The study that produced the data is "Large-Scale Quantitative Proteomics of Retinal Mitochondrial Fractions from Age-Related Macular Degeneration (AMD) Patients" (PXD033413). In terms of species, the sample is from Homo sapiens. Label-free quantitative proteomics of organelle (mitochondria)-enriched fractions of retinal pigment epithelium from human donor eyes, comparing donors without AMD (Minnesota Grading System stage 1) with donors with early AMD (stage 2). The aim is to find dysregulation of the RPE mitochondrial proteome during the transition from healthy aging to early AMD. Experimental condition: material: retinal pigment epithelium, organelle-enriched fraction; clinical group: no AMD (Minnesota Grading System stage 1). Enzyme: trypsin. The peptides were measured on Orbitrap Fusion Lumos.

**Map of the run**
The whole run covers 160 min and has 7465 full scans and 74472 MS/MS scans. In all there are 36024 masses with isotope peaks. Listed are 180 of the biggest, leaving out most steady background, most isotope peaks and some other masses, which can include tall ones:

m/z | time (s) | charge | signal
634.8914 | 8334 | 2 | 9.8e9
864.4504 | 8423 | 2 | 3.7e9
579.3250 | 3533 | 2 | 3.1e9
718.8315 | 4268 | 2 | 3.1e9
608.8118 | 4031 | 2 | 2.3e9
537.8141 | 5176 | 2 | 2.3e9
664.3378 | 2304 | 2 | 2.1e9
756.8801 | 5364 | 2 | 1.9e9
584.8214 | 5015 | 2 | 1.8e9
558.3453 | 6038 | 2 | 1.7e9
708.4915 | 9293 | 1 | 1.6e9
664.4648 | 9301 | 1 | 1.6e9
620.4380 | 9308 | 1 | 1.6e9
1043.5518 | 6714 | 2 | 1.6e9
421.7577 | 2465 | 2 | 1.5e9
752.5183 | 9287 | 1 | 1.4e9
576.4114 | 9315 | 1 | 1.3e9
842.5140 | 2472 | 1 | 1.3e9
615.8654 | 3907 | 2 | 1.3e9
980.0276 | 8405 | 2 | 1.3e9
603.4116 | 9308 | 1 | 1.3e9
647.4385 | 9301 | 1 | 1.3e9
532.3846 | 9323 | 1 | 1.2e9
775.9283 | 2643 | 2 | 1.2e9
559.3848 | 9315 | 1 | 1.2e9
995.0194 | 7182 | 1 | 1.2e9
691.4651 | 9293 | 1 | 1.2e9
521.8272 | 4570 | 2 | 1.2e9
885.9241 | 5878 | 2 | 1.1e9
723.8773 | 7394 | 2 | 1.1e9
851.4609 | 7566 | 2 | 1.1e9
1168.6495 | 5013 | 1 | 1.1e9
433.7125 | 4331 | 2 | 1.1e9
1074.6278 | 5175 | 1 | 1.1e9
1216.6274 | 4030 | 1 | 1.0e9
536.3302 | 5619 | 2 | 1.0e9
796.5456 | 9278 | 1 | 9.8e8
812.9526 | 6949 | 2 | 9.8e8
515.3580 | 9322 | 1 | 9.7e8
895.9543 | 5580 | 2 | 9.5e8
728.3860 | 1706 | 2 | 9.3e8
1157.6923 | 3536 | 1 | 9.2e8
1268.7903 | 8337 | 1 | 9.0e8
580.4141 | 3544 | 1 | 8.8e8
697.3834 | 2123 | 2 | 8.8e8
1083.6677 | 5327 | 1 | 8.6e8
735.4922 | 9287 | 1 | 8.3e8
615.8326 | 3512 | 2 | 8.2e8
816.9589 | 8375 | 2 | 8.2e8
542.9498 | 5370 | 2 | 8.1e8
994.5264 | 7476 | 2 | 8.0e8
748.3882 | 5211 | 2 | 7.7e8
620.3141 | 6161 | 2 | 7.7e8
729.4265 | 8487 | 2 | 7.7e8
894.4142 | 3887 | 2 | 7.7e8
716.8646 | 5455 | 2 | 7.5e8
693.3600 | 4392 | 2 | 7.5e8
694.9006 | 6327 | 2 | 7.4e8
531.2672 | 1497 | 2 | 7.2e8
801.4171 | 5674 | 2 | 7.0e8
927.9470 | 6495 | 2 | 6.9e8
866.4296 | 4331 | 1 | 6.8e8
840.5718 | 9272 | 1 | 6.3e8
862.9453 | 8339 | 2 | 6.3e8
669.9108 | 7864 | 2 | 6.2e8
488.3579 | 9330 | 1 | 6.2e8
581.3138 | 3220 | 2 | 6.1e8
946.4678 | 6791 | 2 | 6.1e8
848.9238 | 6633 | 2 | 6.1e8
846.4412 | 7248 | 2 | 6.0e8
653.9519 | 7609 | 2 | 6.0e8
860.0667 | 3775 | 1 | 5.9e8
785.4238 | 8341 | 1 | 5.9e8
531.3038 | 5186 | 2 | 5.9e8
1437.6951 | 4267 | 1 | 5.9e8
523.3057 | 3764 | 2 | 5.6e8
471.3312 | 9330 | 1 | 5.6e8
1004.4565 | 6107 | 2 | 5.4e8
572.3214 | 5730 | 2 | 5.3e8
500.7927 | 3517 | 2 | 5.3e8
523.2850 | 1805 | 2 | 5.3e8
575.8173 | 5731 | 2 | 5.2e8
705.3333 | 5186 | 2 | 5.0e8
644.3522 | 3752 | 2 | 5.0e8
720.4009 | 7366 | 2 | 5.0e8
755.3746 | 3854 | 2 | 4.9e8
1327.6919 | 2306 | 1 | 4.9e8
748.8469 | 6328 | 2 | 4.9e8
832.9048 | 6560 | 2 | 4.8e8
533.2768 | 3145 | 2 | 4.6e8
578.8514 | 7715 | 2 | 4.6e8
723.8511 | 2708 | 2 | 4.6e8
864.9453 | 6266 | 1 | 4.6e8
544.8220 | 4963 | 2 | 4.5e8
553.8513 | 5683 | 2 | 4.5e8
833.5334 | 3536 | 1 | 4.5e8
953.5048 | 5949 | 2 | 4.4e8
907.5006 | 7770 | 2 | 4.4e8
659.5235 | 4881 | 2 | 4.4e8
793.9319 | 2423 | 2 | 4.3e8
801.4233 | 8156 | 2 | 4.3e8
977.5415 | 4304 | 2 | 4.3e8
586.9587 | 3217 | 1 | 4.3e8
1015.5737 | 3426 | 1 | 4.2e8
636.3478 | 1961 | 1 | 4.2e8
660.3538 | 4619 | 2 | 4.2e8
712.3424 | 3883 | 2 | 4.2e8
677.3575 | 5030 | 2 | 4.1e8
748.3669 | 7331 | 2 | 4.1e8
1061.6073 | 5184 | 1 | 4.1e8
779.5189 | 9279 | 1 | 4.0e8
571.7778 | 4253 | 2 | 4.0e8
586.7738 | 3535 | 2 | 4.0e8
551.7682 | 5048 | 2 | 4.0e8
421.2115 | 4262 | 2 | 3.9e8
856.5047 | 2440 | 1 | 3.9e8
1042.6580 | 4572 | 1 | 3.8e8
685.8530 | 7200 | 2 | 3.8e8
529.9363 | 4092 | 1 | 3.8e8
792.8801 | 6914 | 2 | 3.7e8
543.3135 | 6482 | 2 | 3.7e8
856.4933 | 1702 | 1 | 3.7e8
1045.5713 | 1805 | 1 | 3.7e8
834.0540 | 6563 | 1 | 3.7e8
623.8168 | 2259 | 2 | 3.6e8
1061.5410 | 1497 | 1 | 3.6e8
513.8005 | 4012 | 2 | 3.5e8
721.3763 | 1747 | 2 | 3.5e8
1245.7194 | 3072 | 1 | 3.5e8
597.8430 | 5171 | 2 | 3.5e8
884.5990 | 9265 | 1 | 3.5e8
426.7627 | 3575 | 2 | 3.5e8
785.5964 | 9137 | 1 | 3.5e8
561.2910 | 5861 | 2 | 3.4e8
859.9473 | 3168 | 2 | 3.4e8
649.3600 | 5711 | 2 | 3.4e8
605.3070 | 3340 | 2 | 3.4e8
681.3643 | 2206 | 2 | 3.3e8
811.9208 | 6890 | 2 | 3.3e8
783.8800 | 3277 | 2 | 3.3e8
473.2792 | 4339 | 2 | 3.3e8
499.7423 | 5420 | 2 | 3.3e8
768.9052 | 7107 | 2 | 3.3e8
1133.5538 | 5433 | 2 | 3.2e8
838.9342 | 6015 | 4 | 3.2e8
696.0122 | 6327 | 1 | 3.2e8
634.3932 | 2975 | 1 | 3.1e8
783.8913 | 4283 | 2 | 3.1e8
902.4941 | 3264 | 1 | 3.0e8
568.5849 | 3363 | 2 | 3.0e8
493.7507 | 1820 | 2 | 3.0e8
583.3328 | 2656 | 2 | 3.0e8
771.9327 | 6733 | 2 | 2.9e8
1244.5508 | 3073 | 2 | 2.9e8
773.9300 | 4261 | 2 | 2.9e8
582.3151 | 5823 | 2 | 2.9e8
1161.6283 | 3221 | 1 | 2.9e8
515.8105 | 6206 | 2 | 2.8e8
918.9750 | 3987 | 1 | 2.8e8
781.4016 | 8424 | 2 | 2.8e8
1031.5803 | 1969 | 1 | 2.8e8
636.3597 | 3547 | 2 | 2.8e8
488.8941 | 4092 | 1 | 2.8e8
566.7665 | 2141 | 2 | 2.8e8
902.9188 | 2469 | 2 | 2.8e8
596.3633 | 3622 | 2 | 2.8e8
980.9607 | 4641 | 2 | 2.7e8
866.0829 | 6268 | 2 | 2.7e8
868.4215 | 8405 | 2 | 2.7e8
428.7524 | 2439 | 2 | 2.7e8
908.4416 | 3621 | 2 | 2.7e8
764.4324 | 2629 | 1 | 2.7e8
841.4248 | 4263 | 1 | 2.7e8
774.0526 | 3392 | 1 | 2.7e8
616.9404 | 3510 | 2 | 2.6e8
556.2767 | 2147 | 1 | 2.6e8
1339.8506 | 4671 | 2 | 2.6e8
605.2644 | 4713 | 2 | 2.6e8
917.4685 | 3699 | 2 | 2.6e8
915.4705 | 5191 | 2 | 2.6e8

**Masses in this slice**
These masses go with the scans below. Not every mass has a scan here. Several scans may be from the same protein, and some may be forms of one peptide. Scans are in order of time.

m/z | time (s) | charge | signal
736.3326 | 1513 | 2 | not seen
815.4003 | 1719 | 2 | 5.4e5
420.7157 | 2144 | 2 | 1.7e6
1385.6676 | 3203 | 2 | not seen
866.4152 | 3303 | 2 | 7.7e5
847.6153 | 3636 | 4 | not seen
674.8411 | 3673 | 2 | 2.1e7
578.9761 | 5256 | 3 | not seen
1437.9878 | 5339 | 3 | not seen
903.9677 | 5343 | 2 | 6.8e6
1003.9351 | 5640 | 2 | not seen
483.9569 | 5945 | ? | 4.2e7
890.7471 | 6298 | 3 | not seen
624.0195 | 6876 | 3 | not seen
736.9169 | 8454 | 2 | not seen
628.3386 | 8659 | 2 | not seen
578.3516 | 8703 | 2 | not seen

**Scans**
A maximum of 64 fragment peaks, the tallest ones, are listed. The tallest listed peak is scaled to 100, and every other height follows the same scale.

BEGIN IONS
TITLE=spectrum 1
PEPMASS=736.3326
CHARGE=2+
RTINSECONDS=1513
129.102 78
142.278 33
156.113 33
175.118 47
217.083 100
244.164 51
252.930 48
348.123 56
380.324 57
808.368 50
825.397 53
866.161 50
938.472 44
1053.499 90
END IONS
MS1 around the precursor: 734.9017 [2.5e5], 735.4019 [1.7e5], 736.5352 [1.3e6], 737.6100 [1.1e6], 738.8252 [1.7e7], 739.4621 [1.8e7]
Best candidate: SEMADLQQEHQR, 0.99
Protein: Kinesin-like protein KIF3A (KIF3A, Q9Y496)
Annotated peaks: 217.083 [b2], 1053.499 [y8], 348.123 [b3], 825.397 [y6], 808.368 [y6-17], 175.118 [y1], 938.472 [y7]

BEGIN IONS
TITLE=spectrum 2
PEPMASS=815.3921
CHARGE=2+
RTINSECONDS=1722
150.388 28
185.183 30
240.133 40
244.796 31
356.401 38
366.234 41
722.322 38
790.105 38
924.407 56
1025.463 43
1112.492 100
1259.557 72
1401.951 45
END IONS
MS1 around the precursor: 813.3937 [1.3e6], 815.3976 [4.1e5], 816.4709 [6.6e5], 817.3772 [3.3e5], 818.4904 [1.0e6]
Best candidate: KELFSTTTSQC(+57.02)AEK, 0.90
Protein: WD repeat-containing protein 91 (WDR91, A4D1P6)
Annotated peaks: 1112.492 [y10], 1259.557 [y11], 924.407 [y8], 1025.463 [y9], 240.133 [b2-18], 722.322 [y6]

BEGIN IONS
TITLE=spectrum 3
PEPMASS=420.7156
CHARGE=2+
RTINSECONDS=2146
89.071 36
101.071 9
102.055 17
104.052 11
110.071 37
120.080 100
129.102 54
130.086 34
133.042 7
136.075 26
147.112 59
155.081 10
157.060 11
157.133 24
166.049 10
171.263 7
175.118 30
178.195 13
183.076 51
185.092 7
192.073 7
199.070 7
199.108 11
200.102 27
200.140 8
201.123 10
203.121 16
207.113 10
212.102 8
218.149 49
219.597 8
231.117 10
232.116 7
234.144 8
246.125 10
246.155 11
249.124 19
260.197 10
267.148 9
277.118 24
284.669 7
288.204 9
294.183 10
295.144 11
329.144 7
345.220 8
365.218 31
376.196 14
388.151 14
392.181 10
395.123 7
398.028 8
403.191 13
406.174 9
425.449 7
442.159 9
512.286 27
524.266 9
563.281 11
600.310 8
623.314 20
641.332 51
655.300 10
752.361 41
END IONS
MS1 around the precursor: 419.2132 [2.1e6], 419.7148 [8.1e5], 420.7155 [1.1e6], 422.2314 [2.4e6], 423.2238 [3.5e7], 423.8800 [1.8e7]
Best candidate: AQEFFAK, 0.99
Protein: WD repeat-containing protein 91 (WDR91, A4D1P6)
Annotated peaks: 120.080 [immonium F], 147.112 [y1], 129.102 [y1-18], 183.076 [b2-17], 641.332 [y5], 218.149 [y2], 752.361 [y6-17], 130.086 [y1-17], 365.218 [y3], 200.102 [b2], 512.286 [y4], 277.118 [int(EF)], 623.314 [y5-18], 249.124 [int(EF-28)], 102.055 [immonium E], 376.196 [y6-18^2+], 295.144 [int(FF)], 201.123 [y2-17], 267.148 [int(FF-28)], 101.071 [immonium Q], 200.140 [y2-18], 329.144 [b3]

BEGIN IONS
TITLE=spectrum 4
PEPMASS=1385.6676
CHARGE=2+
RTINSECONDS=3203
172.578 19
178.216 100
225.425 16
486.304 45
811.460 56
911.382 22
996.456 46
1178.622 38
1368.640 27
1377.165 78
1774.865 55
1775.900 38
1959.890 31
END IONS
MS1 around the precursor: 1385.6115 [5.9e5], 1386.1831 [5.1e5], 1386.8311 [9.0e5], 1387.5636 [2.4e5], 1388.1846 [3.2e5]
Best candidate: KPEASGPEAEPC(+57.02)PELHTEPVEPLTR, 0.60
Protein: WD repeat-containing protein 91 (WDR91, A4D1P6), if the peptide is right
Annotated peaks: 1377.165 [p-17^2+], 811.460 [y7], 1774.865 [y15], 996.456 [b10], 486.304 [y4], 1178.622 [y10], 1959.890 [b18]

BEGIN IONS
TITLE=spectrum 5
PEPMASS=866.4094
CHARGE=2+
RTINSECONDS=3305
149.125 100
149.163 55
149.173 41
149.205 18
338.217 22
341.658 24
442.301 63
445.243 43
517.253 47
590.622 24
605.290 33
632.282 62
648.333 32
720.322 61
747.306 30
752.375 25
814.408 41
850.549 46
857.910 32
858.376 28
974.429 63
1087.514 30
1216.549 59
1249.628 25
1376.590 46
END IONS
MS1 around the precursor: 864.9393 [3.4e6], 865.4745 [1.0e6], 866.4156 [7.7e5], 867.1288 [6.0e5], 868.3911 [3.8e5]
Best candidate: KNLC(+57.02)EININ(+0.98)DNMPR, 0.99
Protein: WD repeat-containing protein 91 (WDR91, A4D1P6)
Annotated peaks: 974.429 [y8], 632.282 [y5], 1216.549 [y10], 517.253 [y4], 1376.590 [y11], 1087.514 [y9], 747.306 [y6], 338.217 [b3-18]

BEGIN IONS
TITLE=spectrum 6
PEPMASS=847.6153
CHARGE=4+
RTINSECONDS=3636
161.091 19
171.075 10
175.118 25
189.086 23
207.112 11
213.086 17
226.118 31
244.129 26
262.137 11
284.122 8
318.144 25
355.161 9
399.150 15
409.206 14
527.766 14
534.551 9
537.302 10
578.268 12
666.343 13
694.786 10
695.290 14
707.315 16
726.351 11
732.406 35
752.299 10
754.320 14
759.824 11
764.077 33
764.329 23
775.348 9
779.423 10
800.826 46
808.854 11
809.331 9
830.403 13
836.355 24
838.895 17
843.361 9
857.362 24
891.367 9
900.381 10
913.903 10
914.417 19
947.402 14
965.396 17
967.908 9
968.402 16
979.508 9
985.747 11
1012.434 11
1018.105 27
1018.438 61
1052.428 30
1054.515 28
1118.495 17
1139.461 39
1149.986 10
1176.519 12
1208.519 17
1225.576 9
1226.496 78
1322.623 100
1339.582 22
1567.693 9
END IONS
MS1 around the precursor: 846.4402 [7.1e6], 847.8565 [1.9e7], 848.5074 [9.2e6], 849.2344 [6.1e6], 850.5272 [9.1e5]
Best candidate: TSFPDADAFHHQVHDDDLLSSSEEEC(+57.02)KDR, 0.99
Protein: Emerin (EMD, P50402)
Annotated peaks: 1226.496 [y10], 1018.438 [y26^3+ iso1], 1139.461 [y9], 1052.428 [y8], 1018.105 [y26^3+], 318.144 [b3-18], 175.118 [y1], 836.355 [y6], 189.086 [b2], 1339.582 [y11], 161.091 [a2], 965.396 [y7], 1208.519 [b11-18], 707.315 [y5], 968.402 [b17^2+], 399.150 [int(PDAD)], 947.402 [y24^3+], 578.268 [y4], 985.747 [y25^3+], 171.075 [b2-18], 1149.986 [y19^2+], 775.348 [y13-18^2+], 1567.693 [y13], 843.361 [p-17^4+], 967.908 [y16^2+], 284.122 [int(PDA)]

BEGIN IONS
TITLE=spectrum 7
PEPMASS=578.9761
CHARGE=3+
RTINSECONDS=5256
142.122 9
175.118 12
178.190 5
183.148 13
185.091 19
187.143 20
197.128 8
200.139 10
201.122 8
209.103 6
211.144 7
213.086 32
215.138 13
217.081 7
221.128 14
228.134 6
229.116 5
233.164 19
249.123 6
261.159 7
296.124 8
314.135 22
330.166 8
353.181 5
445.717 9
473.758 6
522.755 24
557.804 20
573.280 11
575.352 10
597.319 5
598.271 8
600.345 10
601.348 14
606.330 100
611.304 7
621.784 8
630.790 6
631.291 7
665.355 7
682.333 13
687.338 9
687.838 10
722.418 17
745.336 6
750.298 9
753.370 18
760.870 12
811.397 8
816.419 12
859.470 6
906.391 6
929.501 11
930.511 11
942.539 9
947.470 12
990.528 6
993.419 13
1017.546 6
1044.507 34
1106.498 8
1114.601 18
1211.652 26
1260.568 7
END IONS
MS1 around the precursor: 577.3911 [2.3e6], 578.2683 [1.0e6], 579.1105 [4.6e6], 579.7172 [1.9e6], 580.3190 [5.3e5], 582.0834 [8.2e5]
Best candidate: PDTPIPPASHFSLSLR, 0.99
Protein: Inositol polyphosphate 5-phosphatase K (INPP5K, Q9BT40)
Annotated peaks: 606.330 [y11^2+], 213.086 [b2], 1211.652 [y11], 314.135 [b3], 557.804 [y10^2+], 185.091 [a2], 1114.601 [y10], 722.418 [y6], 175.118 [y1], 575.352 [y5], 296.124 [b3-18], 1017.546 [y9], 859.470 [y7], 473.758 [y8^2+], 597.319 [y11-18^2+], 353.181 [int(PPAS)]

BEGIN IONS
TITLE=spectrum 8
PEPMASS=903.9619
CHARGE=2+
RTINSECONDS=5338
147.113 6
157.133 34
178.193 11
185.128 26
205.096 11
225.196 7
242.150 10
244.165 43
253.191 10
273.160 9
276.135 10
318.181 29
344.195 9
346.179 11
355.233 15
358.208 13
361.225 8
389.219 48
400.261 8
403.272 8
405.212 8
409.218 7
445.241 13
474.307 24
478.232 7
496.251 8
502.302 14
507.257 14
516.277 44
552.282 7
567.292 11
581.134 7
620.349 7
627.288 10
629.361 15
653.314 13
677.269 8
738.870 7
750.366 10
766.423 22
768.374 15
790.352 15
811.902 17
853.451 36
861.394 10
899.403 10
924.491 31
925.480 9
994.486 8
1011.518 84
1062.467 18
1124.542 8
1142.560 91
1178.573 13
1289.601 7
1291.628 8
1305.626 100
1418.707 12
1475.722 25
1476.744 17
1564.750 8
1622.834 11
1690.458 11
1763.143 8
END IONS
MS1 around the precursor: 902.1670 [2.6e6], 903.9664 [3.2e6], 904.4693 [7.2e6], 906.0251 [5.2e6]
Best candidate: ALFGLYMSASHIASNPK, 0.99
Protein: ER membrane protein complex subunit 2 (EMC2, Q15006)
Annotated peaks: 1305.626 [y12], 1142.560 [y11], 1011.518 [y10], 389.219 [b4], 516.277 [y5], 244.165 [y2], 853.451 [y8], 157.133 [a2], 924.491 [y9], 318.181 [int(LFG)], 185.128 [b2], 1475.722 [y14], 474.307 [a5], 766.423 [y7], 811.902 [y15^2+], 629.361 [y6], 502.302 [b5], 653.314 [y12^2+], 445.241 [y4], 358.208 [y3], 1178.573 [b11], 1418.707 [y13], 205.096 [int(FG)], 1124.542 [y11-18], 994.486 [y10-17], 361.225 [a4], 409.218 [int(ASHI)], 147.113 [y1]

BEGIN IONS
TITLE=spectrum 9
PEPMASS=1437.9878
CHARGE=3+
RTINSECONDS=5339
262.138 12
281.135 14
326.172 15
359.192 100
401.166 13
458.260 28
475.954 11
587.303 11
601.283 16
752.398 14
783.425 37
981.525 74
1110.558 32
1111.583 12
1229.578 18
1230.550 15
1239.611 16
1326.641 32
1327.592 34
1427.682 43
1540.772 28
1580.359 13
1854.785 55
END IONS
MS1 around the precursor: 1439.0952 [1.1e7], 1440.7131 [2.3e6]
Best candidate: DVEETELSAEHSPETAEPSTDVTSTELTSEEPTPVEVPDK, 0.90
Protein: Microfibrillar-associated protein 3-like (MFAP3L, O75121)
Annotated peaks: 359.192 [y3], 981.525 [y9], 1854.785 [b17], 1427.682 [y13], 783.425 [y7], 1326.641 [y12], 1110.558 [y10], 1540.772 [y14], 458.260 [y4], 1229.578 [y23^2+], 1239.611 [y11], 601.283 [int(PSTDVT)], 326.172 [int(PVE)], 401.166 [int(PSTD)], 262.138 [y2], 587.303 [y5]

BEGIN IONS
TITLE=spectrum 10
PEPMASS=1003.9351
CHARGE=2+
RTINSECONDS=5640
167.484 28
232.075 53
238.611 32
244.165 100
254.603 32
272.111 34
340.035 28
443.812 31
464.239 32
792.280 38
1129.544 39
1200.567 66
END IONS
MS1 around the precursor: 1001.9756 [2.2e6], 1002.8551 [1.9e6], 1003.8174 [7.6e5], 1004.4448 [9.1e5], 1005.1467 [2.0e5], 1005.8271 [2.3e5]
Best candidate: AC(+57.02)MDDTIAYMNNYSIPK, 0.90
Protein: Cyclic nucleotide-gated channel beta-3 (CNGB3, Q9NQW8)
Annotated peaks: 244.165 [y2], 1200.567 [y10], 232.075 [b2], 1129.544 [y9]

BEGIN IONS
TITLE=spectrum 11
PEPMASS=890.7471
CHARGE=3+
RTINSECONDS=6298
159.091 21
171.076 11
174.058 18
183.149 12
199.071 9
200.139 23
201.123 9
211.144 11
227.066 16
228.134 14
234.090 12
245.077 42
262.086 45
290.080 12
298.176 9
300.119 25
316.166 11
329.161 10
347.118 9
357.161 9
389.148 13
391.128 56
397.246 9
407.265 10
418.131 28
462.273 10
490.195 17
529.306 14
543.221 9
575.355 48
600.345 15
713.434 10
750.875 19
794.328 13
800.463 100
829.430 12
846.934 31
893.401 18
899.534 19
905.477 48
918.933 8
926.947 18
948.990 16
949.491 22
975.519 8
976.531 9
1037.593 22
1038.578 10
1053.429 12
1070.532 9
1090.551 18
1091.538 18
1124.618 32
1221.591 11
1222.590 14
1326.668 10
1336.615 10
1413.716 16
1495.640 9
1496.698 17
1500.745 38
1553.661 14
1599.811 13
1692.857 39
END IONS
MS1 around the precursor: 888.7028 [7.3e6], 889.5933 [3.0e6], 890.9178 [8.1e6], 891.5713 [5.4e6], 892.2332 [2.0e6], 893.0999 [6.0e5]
Best candidate: TC(+57.02)EVAAWC(+57.02)PVEDDTHVPQPAFLK, 0.90
Protein: P2X purinoceptor 4 (P2RX4, Q99571)
Annotated peaks: 800.463 [y7], 391.128 [b3], 575.355 [y5], 262.086 [b2], 1692.857 [y15], 846.934 [y15^2+], 159.091 [immonium W], 899.534 [y8], 926.947 [y16^2+], 490.195 [b4], 389.148 [int(C(+57.02)EV)], 234.090 [a2], 316.166 [int(PAF)], 329.161 [int(AAW)], 407.265 [y3], 357.161 [int(C(+57.02)PV)], 543.221 [b5-18]

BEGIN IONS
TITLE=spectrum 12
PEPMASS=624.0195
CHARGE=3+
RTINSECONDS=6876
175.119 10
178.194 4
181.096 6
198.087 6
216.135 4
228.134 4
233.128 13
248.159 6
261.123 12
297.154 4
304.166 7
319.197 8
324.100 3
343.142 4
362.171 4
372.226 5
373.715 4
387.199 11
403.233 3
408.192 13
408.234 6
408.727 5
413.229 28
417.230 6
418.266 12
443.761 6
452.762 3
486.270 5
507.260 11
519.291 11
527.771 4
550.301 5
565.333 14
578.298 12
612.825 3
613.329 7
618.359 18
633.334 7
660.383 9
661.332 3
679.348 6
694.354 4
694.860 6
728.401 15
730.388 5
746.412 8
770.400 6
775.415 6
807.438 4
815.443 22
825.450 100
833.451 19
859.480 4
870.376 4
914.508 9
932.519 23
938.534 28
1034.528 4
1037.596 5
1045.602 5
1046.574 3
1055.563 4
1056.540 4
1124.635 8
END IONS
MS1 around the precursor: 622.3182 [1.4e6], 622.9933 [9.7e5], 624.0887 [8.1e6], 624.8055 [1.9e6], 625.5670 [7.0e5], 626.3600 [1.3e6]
Best candidate: SKGVFVQSVLPYFVATK, 0.99
Protein: Very-long-chain 3-oxoacyl-CoA reductase (HSD17B12, Q53GQ0)
Annotated peaks: 825.450 [y7], 413.229 [y7^2+], 938.534 [y8], 932.519 [b9], 815.443 [b8-18], 833.451 [b8], 618.359 [b6], 728.401 [y6], 565.333 [y5], 233.128 [int(PY-28)], 408.192 [int(PYF)], 261.123 [int(PY)], 578.298 [int(PYFVA)], 418.266 [y4], 519.291 [b5], 507.260 [int(PYFV)], 914.508 [b9-18], 1124.635 [y10], 746.412 [b7], 319.197 [y3], 304.166 [int(GVF)], 679.348 [int(PYFVAT)], 417.230 [b8^2+], 248.159 [y2], 1045.602 [b10], 372.226 [b4], 1037.596 [y9], 228.134 [int(VQ)], 807.438 [y7-18], 216.135 [b2], 373.715 [b7^2+], 403.233 [int(GVFV)]

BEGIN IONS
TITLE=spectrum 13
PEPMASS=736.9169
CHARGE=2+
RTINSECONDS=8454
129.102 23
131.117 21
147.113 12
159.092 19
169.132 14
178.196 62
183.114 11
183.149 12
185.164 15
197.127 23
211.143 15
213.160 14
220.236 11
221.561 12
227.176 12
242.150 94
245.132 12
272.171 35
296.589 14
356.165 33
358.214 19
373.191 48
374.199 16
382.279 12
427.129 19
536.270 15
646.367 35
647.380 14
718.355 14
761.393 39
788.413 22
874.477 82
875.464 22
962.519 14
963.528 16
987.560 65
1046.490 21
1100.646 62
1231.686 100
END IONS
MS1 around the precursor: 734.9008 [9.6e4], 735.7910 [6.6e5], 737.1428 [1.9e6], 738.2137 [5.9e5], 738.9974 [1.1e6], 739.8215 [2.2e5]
Best candidate: LQMLIIDNFIPR, 0.99
Protein: Kinesin-like protein KIF3A (KIF3A, Q9Y496)
Annotated peaks: 1231.686 [y10], 242.150 [b2], 874.477 [y7], 987.560 [y8], 1100.646 [y9], 373.191 [b3], 761.393 [y6], 646.367 [y5], 272.171 [y2], 356.165 [b3-17], 358.214 [int(MLI)], 211.143 [int(IP)], 245.132 [int(ML)], 227.176 [int(LI)], 183.149 [int(IP-28)]

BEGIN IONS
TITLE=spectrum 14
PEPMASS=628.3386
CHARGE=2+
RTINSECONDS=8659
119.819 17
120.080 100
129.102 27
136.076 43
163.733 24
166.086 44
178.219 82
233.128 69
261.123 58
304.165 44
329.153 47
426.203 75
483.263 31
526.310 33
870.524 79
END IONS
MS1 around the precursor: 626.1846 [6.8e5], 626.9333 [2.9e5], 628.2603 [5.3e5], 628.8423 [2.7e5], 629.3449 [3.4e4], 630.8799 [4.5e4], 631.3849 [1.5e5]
Best candidate: GVFVQSVLPYF, 0.80
Protein: Very-long-chain 3-oxoacyl-CoA reductase (HSD17B12, Q53GQ0), if the peptide is right
Annotated peaks: 120.080 [immonium F], 426.203 [y3], 233.128 [int(PY-28)], 261.123 [int(PY)], 329.153 [y2], 166.086 [y1], 304.165 [b3], 136.076 [immonium Y], 129.102 [a2]

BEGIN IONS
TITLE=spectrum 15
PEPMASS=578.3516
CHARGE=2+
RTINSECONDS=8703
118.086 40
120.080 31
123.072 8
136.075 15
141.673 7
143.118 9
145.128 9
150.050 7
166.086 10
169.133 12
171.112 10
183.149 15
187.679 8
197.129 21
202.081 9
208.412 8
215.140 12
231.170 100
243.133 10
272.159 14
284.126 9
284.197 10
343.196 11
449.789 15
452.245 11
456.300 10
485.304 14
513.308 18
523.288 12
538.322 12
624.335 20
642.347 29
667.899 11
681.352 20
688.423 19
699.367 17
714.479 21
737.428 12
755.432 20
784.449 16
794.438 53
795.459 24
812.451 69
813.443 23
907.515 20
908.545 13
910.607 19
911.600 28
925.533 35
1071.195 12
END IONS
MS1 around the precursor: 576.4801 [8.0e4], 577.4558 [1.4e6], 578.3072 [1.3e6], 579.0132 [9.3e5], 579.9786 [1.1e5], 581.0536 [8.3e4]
Best candidate: TGLAGLEIGILV, 0.99
Protein: Very-long-chain 3-oxoacyl-CoA reductase (HSD17B12, Q53GQ0)
Annotated peaks: 231.170 [y2], 812.451 [b9], 794.438 [b9-18], 118.086 [y1], 925.533 [b10], 642.347 [b7], 907.515 [b10-18], 755.432 [b8], 624.335 [b7-18], 513.308 [b6], 272.159 [b3], 737.428 [b8-18], 215.140 [int(LE-28)], 343.196 [b4], 243.133 [int(LE)], 284.197 [int(IGI)], 171.112 [int(GL)], 143.118 [int(GL-28)]

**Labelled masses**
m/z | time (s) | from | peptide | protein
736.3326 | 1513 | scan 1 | SEMADLQQEHQR | KIF3A
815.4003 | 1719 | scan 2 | KELFSTTTSQC(+57.02)AEK | WDR91
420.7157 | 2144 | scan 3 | AQEFFAK | WDR91
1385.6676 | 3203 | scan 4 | KPEASGPEAEPC(+57.02)PELHTEPVEPLTR (uncertain) | WDR91, if the peptide is right
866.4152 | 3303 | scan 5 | KNLC(+57.02)EININ(+0.98)DNMPR | WDR91
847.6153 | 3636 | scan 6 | TSFPDADAFHHQVHDDDLLSSSEEEC(+57.02)KDR | EMD
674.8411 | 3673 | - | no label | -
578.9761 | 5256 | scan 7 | PDTPIPPASHFSLSLR | INPP5K
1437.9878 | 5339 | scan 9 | DVEETELSAEHSPETAEPSTDVTSTELTSEEPTPVEVPDK | MFAP3L
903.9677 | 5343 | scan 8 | ALFGLYMSASHIASNPK | EMC2
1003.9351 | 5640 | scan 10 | AC(+57.02)MDDTIAYMNNYSIPK | CNGB3
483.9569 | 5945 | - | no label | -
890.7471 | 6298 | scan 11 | TC(+57.02)EVAAWC(+57.02)PVEDDTHVPQPAFLK | P2RX4
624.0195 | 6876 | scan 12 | SKGVFVQSVLPYFVATK | HSD17B12
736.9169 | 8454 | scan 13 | LQMLIIDNFIPR | KIF3A
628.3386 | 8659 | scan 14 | GVFVQSVLPYF (uncertain) | HSD17B12, if the peptide is right
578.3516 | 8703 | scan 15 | TGLAGLEIGILV | HSD17B12

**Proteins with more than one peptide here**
- Scans 1 and 13: 2 peptides of Kinesin-like protein KIF3A (KIF3A, Q9Y496). These scans cover residues 558-569 and 587-598 of its 699 residues.
- Scans 2, 3 and 5: 3 peptides of WD repeat-containing protein 91 (WDR91, A4D1P6). These scans cover residues 108-114, 341-354 and 484-497 of its 747 residues. Scan 4 may belong here too.
- Scans 12 and 15: 2 peptides of Very-long-chain 3-oxoacyl-CoA reductase (HSD17B12, Q53GQ0). These scans cover residues 120-131 and 222-238 of its 312 residues. Scan 14 may belong here too.